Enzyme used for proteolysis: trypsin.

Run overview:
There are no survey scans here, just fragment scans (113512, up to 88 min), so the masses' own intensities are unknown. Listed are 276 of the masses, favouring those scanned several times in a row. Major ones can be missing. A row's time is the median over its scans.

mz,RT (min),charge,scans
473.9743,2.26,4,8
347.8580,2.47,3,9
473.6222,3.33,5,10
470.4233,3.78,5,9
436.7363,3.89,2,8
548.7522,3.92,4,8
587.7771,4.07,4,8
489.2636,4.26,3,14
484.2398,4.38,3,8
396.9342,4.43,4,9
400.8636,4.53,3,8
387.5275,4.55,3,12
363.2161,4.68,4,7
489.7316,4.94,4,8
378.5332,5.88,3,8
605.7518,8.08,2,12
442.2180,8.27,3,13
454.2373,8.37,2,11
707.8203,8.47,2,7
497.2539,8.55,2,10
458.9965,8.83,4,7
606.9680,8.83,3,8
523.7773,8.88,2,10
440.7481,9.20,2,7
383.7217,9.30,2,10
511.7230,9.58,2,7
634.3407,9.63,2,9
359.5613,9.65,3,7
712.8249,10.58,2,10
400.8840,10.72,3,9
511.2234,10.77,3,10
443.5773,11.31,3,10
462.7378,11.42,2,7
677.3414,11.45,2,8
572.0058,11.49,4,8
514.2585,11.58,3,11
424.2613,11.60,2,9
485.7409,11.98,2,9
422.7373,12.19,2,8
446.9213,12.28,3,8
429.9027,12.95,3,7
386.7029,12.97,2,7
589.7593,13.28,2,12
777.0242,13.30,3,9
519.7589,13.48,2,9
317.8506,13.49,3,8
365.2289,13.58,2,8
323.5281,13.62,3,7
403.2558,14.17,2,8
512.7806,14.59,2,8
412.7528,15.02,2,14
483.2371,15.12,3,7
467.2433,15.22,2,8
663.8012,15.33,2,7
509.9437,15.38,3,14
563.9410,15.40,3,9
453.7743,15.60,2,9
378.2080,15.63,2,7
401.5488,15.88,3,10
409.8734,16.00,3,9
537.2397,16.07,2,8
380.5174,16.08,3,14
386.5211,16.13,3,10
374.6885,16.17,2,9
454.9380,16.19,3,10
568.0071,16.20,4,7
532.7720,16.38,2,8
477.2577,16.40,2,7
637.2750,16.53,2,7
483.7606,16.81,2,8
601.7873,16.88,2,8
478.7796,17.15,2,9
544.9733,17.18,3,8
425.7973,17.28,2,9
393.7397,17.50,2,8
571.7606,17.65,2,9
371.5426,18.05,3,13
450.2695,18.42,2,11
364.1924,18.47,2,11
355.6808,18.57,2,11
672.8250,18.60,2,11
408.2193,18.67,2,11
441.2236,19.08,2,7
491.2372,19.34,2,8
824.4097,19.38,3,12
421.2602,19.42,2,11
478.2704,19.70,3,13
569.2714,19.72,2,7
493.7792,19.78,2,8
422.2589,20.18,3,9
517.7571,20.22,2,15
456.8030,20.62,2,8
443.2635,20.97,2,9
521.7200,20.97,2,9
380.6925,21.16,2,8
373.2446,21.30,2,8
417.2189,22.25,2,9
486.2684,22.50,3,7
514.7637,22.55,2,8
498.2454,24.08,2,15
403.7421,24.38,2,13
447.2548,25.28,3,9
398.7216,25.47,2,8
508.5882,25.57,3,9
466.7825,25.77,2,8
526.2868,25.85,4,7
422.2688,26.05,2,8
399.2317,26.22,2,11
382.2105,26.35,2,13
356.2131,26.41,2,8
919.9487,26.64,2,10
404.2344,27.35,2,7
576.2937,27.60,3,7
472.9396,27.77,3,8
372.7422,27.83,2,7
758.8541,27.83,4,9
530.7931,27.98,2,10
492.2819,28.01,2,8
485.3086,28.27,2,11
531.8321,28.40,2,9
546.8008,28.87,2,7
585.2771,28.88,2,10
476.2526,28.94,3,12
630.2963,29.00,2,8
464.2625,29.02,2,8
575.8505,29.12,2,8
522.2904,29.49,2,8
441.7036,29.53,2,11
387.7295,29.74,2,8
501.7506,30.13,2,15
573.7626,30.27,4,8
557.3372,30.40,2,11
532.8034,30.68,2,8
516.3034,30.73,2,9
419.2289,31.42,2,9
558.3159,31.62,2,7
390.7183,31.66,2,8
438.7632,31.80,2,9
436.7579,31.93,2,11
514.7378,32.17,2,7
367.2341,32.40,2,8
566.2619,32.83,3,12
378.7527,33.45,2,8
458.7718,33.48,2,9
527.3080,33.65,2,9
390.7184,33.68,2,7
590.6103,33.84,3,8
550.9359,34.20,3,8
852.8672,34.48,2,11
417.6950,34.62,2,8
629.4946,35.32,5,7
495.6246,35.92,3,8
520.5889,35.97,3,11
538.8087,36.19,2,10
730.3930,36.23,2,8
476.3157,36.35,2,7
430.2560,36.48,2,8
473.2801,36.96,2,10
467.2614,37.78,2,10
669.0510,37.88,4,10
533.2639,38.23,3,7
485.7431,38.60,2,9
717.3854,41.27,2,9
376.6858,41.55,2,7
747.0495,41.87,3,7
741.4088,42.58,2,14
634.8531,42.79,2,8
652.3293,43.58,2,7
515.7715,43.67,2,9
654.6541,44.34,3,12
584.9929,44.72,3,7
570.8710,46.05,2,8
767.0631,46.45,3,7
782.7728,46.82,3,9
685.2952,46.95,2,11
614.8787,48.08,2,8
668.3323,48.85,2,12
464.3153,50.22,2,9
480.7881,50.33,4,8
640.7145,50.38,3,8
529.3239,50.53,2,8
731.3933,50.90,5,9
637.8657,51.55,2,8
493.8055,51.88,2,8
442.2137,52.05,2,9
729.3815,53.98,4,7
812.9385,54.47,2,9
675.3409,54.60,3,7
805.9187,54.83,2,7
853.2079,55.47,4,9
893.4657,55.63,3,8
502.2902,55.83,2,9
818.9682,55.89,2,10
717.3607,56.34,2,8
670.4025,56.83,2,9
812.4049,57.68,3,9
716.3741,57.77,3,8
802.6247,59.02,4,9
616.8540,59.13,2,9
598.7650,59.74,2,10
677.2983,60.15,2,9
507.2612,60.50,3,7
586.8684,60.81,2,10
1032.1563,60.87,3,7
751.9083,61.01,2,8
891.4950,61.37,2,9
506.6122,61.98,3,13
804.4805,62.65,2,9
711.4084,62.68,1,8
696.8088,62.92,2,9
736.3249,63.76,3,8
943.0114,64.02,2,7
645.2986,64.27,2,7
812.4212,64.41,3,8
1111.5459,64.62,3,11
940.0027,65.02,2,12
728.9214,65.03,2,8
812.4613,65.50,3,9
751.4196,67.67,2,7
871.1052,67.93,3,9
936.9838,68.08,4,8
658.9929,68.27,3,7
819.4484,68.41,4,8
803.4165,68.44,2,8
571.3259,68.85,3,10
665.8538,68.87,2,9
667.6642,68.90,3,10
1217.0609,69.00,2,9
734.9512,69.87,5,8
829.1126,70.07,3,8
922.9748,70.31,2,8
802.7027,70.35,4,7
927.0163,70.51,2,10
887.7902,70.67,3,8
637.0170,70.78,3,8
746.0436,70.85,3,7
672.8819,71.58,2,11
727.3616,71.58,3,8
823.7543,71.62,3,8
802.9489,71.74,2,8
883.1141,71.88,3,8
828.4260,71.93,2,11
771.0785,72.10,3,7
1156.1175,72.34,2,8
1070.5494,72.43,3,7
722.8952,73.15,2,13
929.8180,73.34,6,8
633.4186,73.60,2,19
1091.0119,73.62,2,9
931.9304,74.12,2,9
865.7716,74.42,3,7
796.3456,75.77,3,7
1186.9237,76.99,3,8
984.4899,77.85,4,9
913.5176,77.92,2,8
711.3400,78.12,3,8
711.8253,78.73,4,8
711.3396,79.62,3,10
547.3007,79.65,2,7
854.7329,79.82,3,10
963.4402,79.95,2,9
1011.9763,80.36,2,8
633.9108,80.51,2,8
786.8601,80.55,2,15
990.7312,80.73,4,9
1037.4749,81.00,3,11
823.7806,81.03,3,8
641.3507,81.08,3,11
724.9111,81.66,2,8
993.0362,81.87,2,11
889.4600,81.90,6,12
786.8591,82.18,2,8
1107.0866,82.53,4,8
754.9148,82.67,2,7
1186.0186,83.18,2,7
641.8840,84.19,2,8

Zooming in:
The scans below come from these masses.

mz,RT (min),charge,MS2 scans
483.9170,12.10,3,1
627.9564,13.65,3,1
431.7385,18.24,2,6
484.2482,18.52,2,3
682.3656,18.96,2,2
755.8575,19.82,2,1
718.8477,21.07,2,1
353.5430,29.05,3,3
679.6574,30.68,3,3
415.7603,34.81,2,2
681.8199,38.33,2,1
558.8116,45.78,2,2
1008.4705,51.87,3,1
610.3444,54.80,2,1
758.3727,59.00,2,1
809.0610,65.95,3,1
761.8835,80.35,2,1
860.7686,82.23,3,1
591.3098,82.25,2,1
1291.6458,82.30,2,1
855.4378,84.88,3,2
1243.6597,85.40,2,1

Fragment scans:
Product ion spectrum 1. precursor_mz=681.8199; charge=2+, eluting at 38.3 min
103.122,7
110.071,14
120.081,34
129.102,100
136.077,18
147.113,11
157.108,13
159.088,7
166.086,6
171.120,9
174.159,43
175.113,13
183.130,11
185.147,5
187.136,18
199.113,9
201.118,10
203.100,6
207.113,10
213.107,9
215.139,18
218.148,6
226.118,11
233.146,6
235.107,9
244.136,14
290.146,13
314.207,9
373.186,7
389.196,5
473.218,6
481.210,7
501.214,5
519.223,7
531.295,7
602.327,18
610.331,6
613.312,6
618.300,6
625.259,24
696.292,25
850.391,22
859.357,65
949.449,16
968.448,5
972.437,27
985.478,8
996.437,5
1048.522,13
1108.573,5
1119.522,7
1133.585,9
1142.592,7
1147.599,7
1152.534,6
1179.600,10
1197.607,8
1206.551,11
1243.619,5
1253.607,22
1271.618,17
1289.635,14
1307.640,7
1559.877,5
Leading candidate: GVSFIYAGYDDR
Conf.: 0.90
Lower-ranked matches: GVSFLYAGYDDR, 0.10
Peak annotations (best match): [(120.08, "immonium F"), (129.10, "a2"), (136.08, "immonium Y"), (157.11, "y1-H2O"), (226.12, "b3-H2O"), (290.15, "y2"), (373.19, "b4-H2O"), (625.26, "y5"), (696.29, "y6"), (859.36, "y7"), (972.44, "y8"), (1119.52, "y9"), (1206.55, "y10")]

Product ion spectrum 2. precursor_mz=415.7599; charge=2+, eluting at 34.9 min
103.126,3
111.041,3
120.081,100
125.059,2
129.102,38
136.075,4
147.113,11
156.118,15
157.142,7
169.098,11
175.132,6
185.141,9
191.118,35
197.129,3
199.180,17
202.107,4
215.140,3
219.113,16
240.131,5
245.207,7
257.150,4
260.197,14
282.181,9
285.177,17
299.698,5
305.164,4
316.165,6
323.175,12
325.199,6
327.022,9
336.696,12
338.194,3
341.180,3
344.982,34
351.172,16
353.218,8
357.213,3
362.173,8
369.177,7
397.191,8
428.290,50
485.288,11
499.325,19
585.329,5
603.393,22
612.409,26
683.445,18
Leading candidate: FALAPALK
Conf.: 0.99
Peak annotations: [(120.08, "immonium F"), (129.10, "y1-H2O"), (147.11, "y1"), (169.10, "internal AP"), (191.12, "a2"), (219.11, "b2"), (260.20, "y2"), (282.18, "internal LAP"), (353.22, "internal ALAP"), (428.29, "y4"), (499.33, "y5"), (612.41, "y6"), (683.45, "y7")]

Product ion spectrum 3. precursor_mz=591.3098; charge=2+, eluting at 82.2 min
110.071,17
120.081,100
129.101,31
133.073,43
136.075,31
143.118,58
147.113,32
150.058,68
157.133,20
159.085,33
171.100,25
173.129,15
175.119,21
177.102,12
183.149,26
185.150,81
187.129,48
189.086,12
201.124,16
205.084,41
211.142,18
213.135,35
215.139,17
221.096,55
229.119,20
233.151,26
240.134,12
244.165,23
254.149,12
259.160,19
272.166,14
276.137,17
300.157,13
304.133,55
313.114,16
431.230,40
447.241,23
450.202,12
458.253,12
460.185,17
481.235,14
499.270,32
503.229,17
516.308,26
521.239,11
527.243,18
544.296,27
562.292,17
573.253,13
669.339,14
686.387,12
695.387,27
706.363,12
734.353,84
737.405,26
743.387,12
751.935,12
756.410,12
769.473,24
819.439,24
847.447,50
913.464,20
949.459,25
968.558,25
Leading candidate: no reliable match

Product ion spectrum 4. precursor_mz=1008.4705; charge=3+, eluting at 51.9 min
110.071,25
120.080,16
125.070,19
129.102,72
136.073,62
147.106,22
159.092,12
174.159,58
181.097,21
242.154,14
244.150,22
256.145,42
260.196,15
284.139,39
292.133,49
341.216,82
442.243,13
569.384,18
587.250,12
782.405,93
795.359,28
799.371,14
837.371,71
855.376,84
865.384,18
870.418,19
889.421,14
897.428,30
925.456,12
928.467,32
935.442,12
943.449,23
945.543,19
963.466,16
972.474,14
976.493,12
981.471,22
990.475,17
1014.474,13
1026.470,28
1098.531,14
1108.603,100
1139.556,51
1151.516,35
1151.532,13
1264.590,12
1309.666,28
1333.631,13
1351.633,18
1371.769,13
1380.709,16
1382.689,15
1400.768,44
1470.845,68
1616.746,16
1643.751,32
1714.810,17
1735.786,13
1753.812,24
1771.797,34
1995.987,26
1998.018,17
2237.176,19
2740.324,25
Leading candidate: PWSTDENLAHISYEAGILEDPDQTPPK
Conf.: 0.90
Peak annotations: [(110.07, "immonium H"), (129.10, "y1-H2O"), (159.09, "immonium W"), (256.15, "a2"), (284.14, "b2"), (341.22, "y3"), (587.25, "b5"), (782.41, "y7"), (897.43, "y8"), (928.47, "y17-NH3^2+"), (990.48, "b18-H2O^2+"), (1026.47, "y9"), (1139.56, "y10"), (1151.52, "b10"), (1264.59, "b11"), (1309.67, "y12"), (1333.63, "b12-H2O"), (1351.63, "b12"), (1380.71, "y13"), (1643.75, "b14"), (1753.81, "b16-H2O"), (1771.80, "b16"), (2740.32, "y25")]

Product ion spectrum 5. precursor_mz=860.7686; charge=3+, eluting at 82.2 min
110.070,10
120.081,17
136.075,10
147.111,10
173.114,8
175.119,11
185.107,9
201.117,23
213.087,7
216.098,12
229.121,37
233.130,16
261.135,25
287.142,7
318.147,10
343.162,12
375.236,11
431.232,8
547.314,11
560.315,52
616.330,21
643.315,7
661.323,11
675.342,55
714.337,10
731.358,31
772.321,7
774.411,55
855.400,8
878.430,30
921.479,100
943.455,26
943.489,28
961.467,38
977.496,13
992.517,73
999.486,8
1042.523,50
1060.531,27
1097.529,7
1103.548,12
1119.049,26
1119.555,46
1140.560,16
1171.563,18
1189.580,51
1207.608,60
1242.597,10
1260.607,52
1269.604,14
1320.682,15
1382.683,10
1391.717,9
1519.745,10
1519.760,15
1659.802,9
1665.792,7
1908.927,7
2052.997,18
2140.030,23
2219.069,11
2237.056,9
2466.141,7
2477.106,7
Leading candidate: M[+15.9949]LGLTEAQTVEALSQAFVDGQSLR
Conf.: 0.99
Peak annotations: [(120.08, "immonium F"), (175.12, "y1"), (216.10, "internal SQ"), (229.12, "internal VE"), (233.13, "a2"), (318.15, "b3"), (375.24, "y3"), (431.23, "b4"), (560.32, "y5"), (643.32, "b6-H2O"), (661.32, "b6"), (675.34, "y6"), (774.41, "y7"), (921.48, "y8"), (943.46, "b9-H2O"), (961.47, "b9"), (992.52, "y9"), (1042.52, "b10-H2O"), (1060.53, "b10"), (1103.55, "y10-NH3"), (1171.56, "b11-H2O"), (1189.58, "b11"), (1207.61, "y11"), (1242.60, "b12-H2O"), (1260.61, "b12"), (1320.68, "y12"), (1391.72, "y13")]

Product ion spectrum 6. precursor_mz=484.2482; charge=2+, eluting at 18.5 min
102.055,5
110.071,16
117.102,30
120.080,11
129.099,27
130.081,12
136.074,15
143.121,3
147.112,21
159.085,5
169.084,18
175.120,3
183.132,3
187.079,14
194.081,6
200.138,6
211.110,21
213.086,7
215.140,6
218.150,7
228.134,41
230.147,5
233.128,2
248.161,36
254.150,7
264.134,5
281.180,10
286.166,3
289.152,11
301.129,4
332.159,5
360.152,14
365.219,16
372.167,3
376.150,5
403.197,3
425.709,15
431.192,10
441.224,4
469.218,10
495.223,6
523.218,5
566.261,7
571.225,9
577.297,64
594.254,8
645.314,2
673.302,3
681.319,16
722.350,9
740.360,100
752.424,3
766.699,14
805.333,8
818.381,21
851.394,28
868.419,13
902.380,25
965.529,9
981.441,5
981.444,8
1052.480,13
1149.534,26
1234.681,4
Leading candidate: VQYPDFAK
Conf.: 0.99
Peak annotations: [(120.08, "immonium F"), (136.07, "immonium Y"), (147.11, "y1"), (200.14, "a2"), (211.11, "b2-NH3"), (213.09, "internal PD"), (218.15, "y2"), (228.13, "b2"), (289.15, "y5^2+"), (365.22, "y3"), (376.15, "internal YPD"), (425.71, "y7-H2O^2+"), (431.19, "internal PDFA"), (523.22, "internal YPDF"), (577.30, "y5"), (722.35, "y6-H2O"), (740.36, "y6"), (851.39, "y7-NH3"), (868.42, "y7")]

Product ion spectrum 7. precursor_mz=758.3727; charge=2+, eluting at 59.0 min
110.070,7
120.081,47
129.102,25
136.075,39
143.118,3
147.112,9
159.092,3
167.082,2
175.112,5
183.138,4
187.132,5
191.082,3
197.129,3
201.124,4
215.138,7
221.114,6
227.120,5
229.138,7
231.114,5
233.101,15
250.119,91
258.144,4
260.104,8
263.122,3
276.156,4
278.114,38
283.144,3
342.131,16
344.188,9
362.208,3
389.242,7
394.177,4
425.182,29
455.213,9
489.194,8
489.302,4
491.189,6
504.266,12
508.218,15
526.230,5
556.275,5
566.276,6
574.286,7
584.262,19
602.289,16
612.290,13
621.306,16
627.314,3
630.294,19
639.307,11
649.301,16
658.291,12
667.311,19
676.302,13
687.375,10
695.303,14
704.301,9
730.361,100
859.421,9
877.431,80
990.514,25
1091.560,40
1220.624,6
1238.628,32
Leading candidate: NYFTIFPEDLEK
Conf.: 0.99
Peak annotations: [(120.08, "immonium F"), (129.10, "y1-H2O"), (136.08, "immonium Y"), (147.11, "y1"), (197.13, "internal TI-H2O"), (215.14, "internal TI"), (250.12, "a2"), (258.14, "y2-H2O"), (260.10, "b2-H2O"), (276.16, "y2"), (278.11, "b2"), (342.13, "internal PED"), (362.21, "internal FTI"), (389.24, "y3"), (425.18, "b3"), (455.21, "internal PEDL"), (504.27, "y4"), (508.22, "b4-H2O"), (526.23, "b4"), (621.31, "b5-H2O"), (639.31, "b5"), (730.36, "y6"), (859.42, "y7-H2O"), (877.43, "y7"), (990.51, "y8"), (1091.56, "y9"), (1220.62, "y10-H2O"), (1238.63, "y10")]

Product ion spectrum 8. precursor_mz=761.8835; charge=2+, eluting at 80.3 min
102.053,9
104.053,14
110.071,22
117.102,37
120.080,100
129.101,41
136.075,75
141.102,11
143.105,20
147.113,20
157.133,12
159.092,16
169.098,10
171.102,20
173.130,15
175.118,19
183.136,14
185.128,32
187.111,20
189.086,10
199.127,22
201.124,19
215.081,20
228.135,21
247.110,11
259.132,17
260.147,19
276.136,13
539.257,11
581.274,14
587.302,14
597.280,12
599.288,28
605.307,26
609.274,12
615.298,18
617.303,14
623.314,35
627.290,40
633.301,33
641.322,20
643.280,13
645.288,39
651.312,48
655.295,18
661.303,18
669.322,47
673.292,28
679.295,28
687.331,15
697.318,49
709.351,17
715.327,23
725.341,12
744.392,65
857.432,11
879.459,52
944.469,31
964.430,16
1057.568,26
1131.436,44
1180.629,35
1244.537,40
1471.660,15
Leading candidate: no confident match

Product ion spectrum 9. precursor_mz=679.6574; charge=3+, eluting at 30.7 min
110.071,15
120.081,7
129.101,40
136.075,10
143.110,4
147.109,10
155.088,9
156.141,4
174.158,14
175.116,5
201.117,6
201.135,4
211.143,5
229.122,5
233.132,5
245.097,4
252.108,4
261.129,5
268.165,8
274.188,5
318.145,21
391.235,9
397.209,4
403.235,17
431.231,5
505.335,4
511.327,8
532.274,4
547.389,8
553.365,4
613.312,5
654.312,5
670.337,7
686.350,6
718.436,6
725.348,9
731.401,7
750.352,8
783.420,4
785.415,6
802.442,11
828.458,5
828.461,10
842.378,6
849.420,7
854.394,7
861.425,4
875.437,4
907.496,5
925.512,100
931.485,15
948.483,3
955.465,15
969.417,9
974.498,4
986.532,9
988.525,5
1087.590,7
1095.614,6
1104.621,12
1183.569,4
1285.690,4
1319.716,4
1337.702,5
Leading candidate: LGAAHYGLGDLDEAEQSYK
Conf.: 0.99
Peak annotations: [(110.07, "immonium H"), (136.08, "immonium Y"), (397.21, "y3"), (613.31, "b6"), (654.31, "y5"), (670.34, "b7"), (725.35, "y6"), (783.42, "b8"), (854.39, "y7"), (955.47, "b10"), (969.42, "y8"), (1183.57, "b12")]
Another precursor seems to contribute: YPGIPPASVGIER, 2+, precursor 678.37. Ions: b3 318.15, b4 431.23, y8 828.46, y9 925.51, y11 1095.61

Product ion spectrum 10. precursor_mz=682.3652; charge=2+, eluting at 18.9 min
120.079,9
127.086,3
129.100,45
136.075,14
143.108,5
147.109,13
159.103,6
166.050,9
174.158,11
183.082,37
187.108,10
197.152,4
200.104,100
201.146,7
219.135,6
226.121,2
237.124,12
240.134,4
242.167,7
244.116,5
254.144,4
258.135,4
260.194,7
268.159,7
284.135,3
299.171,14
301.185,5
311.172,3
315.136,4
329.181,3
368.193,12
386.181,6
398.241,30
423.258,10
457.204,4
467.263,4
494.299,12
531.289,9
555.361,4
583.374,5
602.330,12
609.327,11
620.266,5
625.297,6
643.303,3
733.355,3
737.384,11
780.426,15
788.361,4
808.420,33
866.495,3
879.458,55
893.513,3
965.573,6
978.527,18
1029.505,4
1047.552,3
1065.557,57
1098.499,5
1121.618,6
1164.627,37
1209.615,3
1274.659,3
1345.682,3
Leading candidate: AQVSVAAQN[+0.9840]AYLK
Conf.: 0.99
Peak annotations: [(136.08, "immonium Y"), (187.11, "internal VS"), (200.10, "b2"), (260.19, "y2"), (299.17, "b3"), (329.18, "internal SVAA"), (368.19, "b4-H2O"), (423.26, "y3"), (467.26, "b5-H2O"), (494.30, "y4"), (609.33, "y5"), (737.38, "y6"), (808.42, "y7"), (879.46, "y8"), (978.53, "y9"), (1047.55, "y10-H2O"), (1065.56, "y10"), (1164.63, "y11")]

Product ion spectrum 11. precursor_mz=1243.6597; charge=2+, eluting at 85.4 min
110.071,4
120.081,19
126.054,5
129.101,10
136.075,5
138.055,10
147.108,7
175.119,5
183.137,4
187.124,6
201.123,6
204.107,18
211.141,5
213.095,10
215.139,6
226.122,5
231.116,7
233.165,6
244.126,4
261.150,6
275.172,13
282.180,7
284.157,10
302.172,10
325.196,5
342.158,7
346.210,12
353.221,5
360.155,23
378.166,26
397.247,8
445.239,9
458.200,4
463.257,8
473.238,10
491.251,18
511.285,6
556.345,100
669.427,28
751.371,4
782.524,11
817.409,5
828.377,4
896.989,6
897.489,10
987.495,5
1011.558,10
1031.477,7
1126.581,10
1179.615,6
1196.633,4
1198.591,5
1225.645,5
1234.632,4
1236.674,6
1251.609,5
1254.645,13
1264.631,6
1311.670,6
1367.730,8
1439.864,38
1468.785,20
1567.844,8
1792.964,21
Leading candidate: SLTLYDPGAVTLQDLSTQFFLR isolated at M+1
Conf.: 0.90
Peak annotations: [(120.08, "immonium F"), (136.08, "immonium Y"), (175.12, "y1"), (201.12, "b2"), (284.16, "b3-H2O"), (302.17, "b3"), (397.25, "b4-H2O"), (896.99, "y16^2+"), (897.49, "y16^2+ M+1"), (1011.56, "y8"), (1126.58, "y9"), (1234.63, "prec-NH3^2+"), (1254.65, "y10"), (1367.73, "y11"), (1468.79, "y12"), (1567.84, "y13"), (1792.96, "y16")]

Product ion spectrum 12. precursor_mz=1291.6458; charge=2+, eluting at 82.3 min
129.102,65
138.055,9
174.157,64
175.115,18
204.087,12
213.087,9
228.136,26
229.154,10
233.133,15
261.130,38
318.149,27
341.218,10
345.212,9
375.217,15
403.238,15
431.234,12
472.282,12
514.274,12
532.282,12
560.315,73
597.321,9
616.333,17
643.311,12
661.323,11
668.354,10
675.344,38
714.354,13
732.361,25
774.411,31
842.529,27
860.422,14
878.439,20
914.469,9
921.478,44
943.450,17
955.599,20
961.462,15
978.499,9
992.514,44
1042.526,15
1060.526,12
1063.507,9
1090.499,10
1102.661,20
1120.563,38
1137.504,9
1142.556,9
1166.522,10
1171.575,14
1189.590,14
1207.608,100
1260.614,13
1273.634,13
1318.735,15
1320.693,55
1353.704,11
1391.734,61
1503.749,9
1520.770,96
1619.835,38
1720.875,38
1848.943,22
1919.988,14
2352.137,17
Leading candidate: M[+15.9949]LGLTEAQTVEALSQAFVDGQSLR isolated at M+2
Conf.: 0.90
Peak annotations: [(233.13, "a2"), (261.13, "b2"), (318.15, "b3"), (403.24, "a4"), (431.23, "b4"), (514.27, "b5-H2O"), (532.28, "b5"), (560.32, "y5"), (597.32, "b6-CH4SO"), (643.31, "b6-H2O"), (661.32, "b6"), (675.34, "y6"), (714.35, "b7-H2O"), (732.36, "b7"), (774.41, "y7"), (860.42, "b8"), (921.48, "y8"), (943.45, "b9-H2O"), (961.46, "b9"), (992.51, "y9"), (1042.53, "b10-H2O"), (1060.53, "b10"), (1120.56, "y10"), (1171.58, "b11-H2O"), (1189.59, "b11"), (1207.61, "y11"), (1260.61, "b12"), (1320.69, "y12"), (1391.73, "y13"), (1503.75, "y14-NH3"), (1520.77, "y14"), (1619.84, "y15"), (1720.88, "y16"), (1848.94, "y17"), (1919.99, "y18")]

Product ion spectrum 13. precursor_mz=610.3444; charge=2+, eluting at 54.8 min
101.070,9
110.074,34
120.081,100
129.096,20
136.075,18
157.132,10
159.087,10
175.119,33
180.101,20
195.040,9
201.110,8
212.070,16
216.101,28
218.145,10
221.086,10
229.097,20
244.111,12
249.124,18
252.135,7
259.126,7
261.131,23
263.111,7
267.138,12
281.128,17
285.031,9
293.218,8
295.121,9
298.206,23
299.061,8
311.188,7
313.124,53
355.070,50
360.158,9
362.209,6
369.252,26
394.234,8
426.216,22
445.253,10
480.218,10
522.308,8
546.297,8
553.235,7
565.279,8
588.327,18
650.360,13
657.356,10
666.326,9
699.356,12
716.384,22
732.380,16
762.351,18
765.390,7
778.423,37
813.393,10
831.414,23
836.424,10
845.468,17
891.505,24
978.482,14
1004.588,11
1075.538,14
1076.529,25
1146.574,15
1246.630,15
Leading candidate: TNLIQQFISR
Conf.: 0.99
Peak annotations: [(101.07, "immonium Q"), (120.08, "immonium F"), (175.12, "y1"), (216.10, "b2"), (522.31, "y4"), (650.36, "y5"), (778.42, "y6"), (845.47, "b7"), (891.51, "y7"), (1004.59, "y8")]

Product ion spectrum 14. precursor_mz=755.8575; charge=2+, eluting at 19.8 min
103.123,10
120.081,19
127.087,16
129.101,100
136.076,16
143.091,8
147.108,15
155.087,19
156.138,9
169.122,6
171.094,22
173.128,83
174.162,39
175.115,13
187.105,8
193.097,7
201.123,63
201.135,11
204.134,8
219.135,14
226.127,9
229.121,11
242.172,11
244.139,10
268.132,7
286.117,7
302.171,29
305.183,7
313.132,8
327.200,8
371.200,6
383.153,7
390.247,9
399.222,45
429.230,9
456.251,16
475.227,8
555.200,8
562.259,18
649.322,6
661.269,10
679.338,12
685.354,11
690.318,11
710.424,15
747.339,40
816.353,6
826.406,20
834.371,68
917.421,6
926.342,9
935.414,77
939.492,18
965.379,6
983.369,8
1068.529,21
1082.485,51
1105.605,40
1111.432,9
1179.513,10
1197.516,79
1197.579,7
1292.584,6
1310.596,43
Leading candidate: TVIDFTSGQSGNER
Conf.: 0.99
Peak annotations: [(120.08, "immonium F"), (173.13, "a2"), (201.12, "b2"), (429.23, "b4"), (475.23, "y4"), (562.26, "y5"), (690.32, "y6"), (747.34, "y7"), (816.35, "y8-H2O"), (834.37, "y8"), (935.41, "y9"), (1082.49, "y10"), (1179.51, "y11-H2O"), (1197.52, "y11"), (1292.58, "y12-H2O"), (1310.60, "y12")]

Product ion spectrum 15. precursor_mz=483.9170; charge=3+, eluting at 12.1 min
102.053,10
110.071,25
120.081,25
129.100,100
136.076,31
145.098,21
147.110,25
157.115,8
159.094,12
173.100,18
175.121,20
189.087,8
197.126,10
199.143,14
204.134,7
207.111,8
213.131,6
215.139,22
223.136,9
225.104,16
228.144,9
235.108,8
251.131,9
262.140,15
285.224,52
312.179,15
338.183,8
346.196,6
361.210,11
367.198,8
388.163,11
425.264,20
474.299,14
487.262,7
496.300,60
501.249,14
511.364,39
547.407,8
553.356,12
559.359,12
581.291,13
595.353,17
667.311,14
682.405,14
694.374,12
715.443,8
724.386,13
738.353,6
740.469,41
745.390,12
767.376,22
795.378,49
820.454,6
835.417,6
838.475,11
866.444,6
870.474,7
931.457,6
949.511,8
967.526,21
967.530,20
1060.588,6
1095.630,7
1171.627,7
Leading candidate: ISHYPQSYIVDK
Conf.: 0.99
Peak annotations: [(110.07, "immonium H"), (136.08, "immonium Y"), (147.11, "y1"), (251.13, "b4^2+"), (262.14, "y2"), (338.18, "b3"), (361.21, "y3"), (388.16, "internal SHY"), (474.30, "y4"), (501.25, "b4"), (724.39, "y6"), (795.38, "b7-H2O"), (835.42, "y7-NH3"), (949.51, "y8")]
Another precursor seems to contribute: ELLKPSTSVALHR, 3+, precursor 484.28. Ions: y1 175.12, y2 312.18, y3 425.26, y4 496.30, y6 682.41, y9 967.53, y10 1095.63

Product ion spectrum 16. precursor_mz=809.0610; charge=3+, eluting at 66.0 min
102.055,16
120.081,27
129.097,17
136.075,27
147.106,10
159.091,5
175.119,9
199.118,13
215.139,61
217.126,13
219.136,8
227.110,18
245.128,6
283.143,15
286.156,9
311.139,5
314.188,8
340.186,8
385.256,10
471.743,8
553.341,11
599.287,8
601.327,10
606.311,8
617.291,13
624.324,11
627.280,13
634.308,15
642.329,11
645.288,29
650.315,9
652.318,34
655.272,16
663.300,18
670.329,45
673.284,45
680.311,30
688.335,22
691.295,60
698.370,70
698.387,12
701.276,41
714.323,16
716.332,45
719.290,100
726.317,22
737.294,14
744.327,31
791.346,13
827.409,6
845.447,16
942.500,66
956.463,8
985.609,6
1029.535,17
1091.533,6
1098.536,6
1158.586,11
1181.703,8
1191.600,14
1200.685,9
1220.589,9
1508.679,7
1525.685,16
Leading candidate: YFPELSATDLEESPFPSEPLR isolated at M+1
Conf.: 0.99
Peak annotations: [(102.06, "immonium E"), (120.08, "immonium F"), (136.08, "immonium Y"), (175.12, "y1"), (283.14, "a2"), (311.14, "b2"), (385.26, "y3"), (601.33, "y5"), (650.32, "b5"), (698.39, "y6"), (845.45, "y7"), (942.50, "y8"), (1029.54, "y9"), (1158.59, "y10")]

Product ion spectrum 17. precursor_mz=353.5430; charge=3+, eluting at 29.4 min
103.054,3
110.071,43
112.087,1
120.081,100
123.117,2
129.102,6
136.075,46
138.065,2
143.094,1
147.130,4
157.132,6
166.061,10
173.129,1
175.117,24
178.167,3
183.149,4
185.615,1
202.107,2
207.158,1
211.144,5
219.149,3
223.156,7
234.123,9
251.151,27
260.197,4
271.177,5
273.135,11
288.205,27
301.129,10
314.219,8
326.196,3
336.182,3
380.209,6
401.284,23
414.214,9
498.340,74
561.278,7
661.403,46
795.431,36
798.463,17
Leading candidate: FLHYPLIR
Conf.: 0.99
Peak annotations: [(110.07, "immonium H"), (112.09, "immonium R-NH3"), (120.08, "immonium F"), (136.08, "immonium Y"), (175.12, "y1"), (183.15, "internal PL-CO"), (211.14, "internal PL"), (223.16, "internal LH-CO"), (251.15, "internal LH"), (271.18, "y2-NH3"), (273.14, "internal HY-CO"), (288.21, "y2"), (301.13, "internal HY"), (380.21, "b3-H2O"), (401.28, "y3"), (414.21, "internal LHY"), (498.34, "y4"), (561.28, "b4"), (661.40, "y5"), (798.46, "y6")]

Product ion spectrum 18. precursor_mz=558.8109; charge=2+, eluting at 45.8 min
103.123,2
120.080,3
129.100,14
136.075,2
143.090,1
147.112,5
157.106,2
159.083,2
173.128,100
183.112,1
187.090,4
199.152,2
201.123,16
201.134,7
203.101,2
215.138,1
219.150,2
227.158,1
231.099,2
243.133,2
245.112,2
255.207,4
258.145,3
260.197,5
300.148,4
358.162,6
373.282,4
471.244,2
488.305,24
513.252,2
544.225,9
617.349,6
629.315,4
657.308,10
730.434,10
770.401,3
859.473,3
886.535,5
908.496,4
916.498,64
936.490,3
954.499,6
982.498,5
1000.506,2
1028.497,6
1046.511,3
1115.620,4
Leading candidate: TVGELEDILK
Conf.: 0.99
Peak annotations: [(147.11, "y1"), (173.13, "a2"), (183.11, "b2-H2O"), (201.12, "b2"), (215.14, "internal EL-CO"), (243.13, "internal EL"), (258.15, "b3"), (260.20, "y2"), (358.16, "internal LED"), (373.28, "y3"), (471.24, "internal LEDI"), (488.31, "y4"), (617.35, "y5"), (629.32, "b6"), (730.43, "y6"), (859.47, "y7"), (916.50, "y8")]

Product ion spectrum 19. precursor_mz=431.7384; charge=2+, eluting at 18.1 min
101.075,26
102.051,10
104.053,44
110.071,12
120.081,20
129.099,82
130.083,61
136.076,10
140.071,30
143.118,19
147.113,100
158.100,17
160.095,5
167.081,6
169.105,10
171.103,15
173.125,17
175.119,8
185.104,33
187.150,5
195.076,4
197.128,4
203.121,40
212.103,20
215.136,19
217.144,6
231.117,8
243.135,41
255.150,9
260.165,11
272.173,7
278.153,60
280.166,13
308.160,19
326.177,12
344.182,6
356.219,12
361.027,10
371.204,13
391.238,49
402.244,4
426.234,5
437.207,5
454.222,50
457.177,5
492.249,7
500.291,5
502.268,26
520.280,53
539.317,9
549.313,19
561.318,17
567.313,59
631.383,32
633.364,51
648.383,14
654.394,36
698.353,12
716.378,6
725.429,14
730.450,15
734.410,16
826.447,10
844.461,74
Leading candidate: QTLELMK
Conf.: 0.99
Peak annotations: [(104.05, "immonium M"), (147.11, "y1"), (212.10, "b2-H2O"), (278.15, "y2"), (344.18, "internal TLE"), (356.22, "internal LEL"), (391.24, "y3"), (502.27, "y4-H2O"), (520.28, "y4"), (567.31, "b5-H2O"), (633.36, "y5"), (698.35, "b6-H2O"), (734.41, "y6")]

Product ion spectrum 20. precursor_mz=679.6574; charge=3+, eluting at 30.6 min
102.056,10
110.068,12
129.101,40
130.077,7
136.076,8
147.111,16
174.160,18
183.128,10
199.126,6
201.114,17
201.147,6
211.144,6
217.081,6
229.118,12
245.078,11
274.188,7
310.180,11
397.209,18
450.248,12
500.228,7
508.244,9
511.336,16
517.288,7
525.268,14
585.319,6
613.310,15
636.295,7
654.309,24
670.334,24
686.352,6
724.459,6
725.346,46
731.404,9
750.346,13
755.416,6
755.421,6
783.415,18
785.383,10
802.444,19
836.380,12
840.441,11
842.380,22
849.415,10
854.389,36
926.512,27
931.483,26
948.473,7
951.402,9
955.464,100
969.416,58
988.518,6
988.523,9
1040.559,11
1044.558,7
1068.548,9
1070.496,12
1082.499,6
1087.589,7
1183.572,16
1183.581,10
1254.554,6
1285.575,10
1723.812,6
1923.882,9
Same precursor as scan 9 and at about the same time. The peaks in common include that scan's b8, b10, b12, y3, y5, y6, y7 and y8.
Leading candidate: LGAAHYGLGDLDEAEQSYK
Conf.: 0.99
Peak annotations: [(102.06, "immonium E"), (129.10, "y1-H2O"), (136.08, "immonium Y"), (147.11, "y1"), (217.08, "internal DE-CO"), (229.12, "internal DL"), (245.08, "internal DE"), (310.18, "y2"), (397.21, "y3"), (450.25, "b5"), (508.24, "y4-NH3"), (525.27, "y4"), (585.32, "a6"), (613.31, "b6"), (636.30, "y5-H2O"), (654.31, "y5"), (670.33, "b7"), (725.35, "y6"), (755.42, "a8"), (783.42, "b8"), (836.38, "y7-H2O"), (840.44, "b9"), (854.39, "y7"), (951.40, "y8-H2O"), (955.46, "b10"), (969.42, "y8"), (1040.56, "a11"), (1068.55, "b11"), (1082.50, "y9"), (1183.57, "b12"), (1254.55, "y11"), (1923.88, "y18")]

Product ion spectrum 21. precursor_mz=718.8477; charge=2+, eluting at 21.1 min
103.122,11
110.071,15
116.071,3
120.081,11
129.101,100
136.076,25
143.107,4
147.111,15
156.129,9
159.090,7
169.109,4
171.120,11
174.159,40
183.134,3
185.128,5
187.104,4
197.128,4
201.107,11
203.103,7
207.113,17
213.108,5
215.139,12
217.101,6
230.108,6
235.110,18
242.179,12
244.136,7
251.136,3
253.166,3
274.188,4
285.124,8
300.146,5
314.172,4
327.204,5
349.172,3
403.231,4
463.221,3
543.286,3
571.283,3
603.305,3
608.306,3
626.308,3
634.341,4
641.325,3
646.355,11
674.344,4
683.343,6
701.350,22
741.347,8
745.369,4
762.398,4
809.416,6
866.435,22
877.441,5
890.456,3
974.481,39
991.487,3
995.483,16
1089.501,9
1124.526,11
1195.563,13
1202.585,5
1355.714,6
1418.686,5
Leading candidate: YALDPDQATLDSK
Conf.: 0.99
Peak annotations: [(129.10, "y1-H2O"), (136.08, "immonium Y"), (147.11, "y1"), (207.11, "a2"), (217.10, "b2-H2O"), (235.11, "b2"), (349.17, "y3"), (463.22, "b4"), (634.34, "y6"), (745.37, "y7-NH3"), (762.40, "y7"), (877.44, "y8"), (974.48, "y9"), (1089.50, "y10"), (1202.59, "y11")]

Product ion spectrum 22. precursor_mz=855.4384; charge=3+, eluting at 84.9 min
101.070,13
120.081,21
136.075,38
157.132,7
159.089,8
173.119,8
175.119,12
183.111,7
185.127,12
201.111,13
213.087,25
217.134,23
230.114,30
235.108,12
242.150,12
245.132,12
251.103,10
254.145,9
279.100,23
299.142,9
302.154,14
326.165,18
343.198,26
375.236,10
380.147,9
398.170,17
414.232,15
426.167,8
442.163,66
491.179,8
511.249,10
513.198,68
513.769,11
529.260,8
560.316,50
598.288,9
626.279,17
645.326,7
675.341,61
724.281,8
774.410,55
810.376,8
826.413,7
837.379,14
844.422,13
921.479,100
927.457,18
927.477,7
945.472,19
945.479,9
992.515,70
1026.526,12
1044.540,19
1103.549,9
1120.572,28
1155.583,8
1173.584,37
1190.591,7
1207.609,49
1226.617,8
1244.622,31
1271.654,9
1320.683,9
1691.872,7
Relative to scan 5, the neutral mass is about 15.99 Da lighter. The peaks in common include that scan's y3, y5, y6, y7, y8, y9, y11 and y12. Moved by the same mass: scan 5's b3 to 302.15, b6 to 645.33, b9 to 945.47, b10 to 1044.54, b11 to 1173.58.
Leading candidate: MLGLTEAQTVEALSQAFVDGQSLR
Conf.: 0.99
Peak annotations: [(101.07, "immonium Q"), (120.08, "immonium F"), (157.13, "internal AL-CO"), (175.12, "y1"), (185.13, "internal AL"), (217.13, "a2"), (230.11, "internal QT"), (245.13, "b2"), (302.15, "b3"), (375.24, "y3"), (560.32, "y5"), (645.33, "b6"), (675.34, "y6"), (774.41, "y7"), (826.41, "b8-H2O"), (844.42, "b8"), (921.48, "y8"), (927.46, "b9-H2O"), (945.47, "b9"), (992.52, "y9"), (1026.53, "b10-H2O"), (1044.54, "b10"), (1103.55, "y10-NH3"), (1120.57, "y10"), (1155.58, "b11-H2O"), (1173.58, "b11"), (1190.59, "y11-NH3"), (1207.61, "y11"), (1226.62, "b12-H2O"), (1244.62, "b12"), (1320.68, "y12")]

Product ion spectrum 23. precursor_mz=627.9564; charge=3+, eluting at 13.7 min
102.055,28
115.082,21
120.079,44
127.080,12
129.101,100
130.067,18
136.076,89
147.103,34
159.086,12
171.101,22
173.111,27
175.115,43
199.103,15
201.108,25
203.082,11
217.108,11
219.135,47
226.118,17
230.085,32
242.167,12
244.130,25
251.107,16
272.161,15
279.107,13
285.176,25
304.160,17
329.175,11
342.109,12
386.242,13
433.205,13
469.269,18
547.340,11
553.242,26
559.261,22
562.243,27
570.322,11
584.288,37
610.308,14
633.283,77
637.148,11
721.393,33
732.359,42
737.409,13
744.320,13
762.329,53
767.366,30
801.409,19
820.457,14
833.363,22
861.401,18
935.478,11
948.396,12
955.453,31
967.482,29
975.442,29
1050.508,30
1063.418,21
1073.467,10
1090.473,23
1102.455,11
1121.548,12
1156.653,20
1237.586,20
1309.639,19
Leading candidate: DNEDVNDISIHDEPAAK
Conf.: 0.60
Lower-ranked matches: none of these, 0.40
Peak annotations: [(102.06, "immonium E"), (129.10, "y1-H2O"), (272.16, "y3-NH3"), (386.24, "y4"), (767.37, "y7"), (967.48, "y9"), (1309.64, "y12")]

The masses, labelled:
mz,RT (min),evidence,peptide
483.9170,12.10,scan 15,ISHYPQSYIVDK
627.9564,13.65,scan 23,DNEDVNDISIHDEPAAK (uncertain)
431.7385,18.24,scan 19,QTLELMK
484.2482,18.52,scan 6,VQYPDFAK
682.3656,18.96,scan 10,AQVSVAAQN[+0.9840]AYLK
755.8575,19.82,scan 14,TVIDFTSGQSGNER
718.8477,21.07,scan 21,YALDPDQATLDSK
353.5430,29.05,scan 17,FLHYPLIR
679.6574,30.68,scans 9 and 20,LGAAHYGLGDLDEAEQSYK
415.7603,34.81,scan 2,FALAPALK
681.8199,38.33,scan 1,GVSFIYAGYDDR
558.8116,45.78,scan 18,TVGELEDILK
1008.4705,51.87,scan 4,PWSTDENLAHISYEAGILEDPDQTPPK
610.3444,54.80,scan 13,TNLIQQFISR
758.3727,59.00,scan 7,NYFTIFPEDLEK
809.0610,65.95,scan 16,YFPELSATDLEESPFPSEPLR isolated at M+1
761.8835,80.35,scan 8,unknown
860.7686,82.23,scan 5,M[+15.9949]LGLTEAQTVEALSQAFVDGQSLR
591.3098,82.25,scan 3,unknown
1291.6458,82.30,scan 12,M[+15.9949]LGLTEAQTVEALSQAFVDGQSLR isolated at M+2
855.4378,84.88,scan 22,MLGLTEAQTVEALSQAFVDGQSLR
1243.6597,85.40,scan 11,SLTLYDPGAVTLQDLSTQFFLR isolated at M+1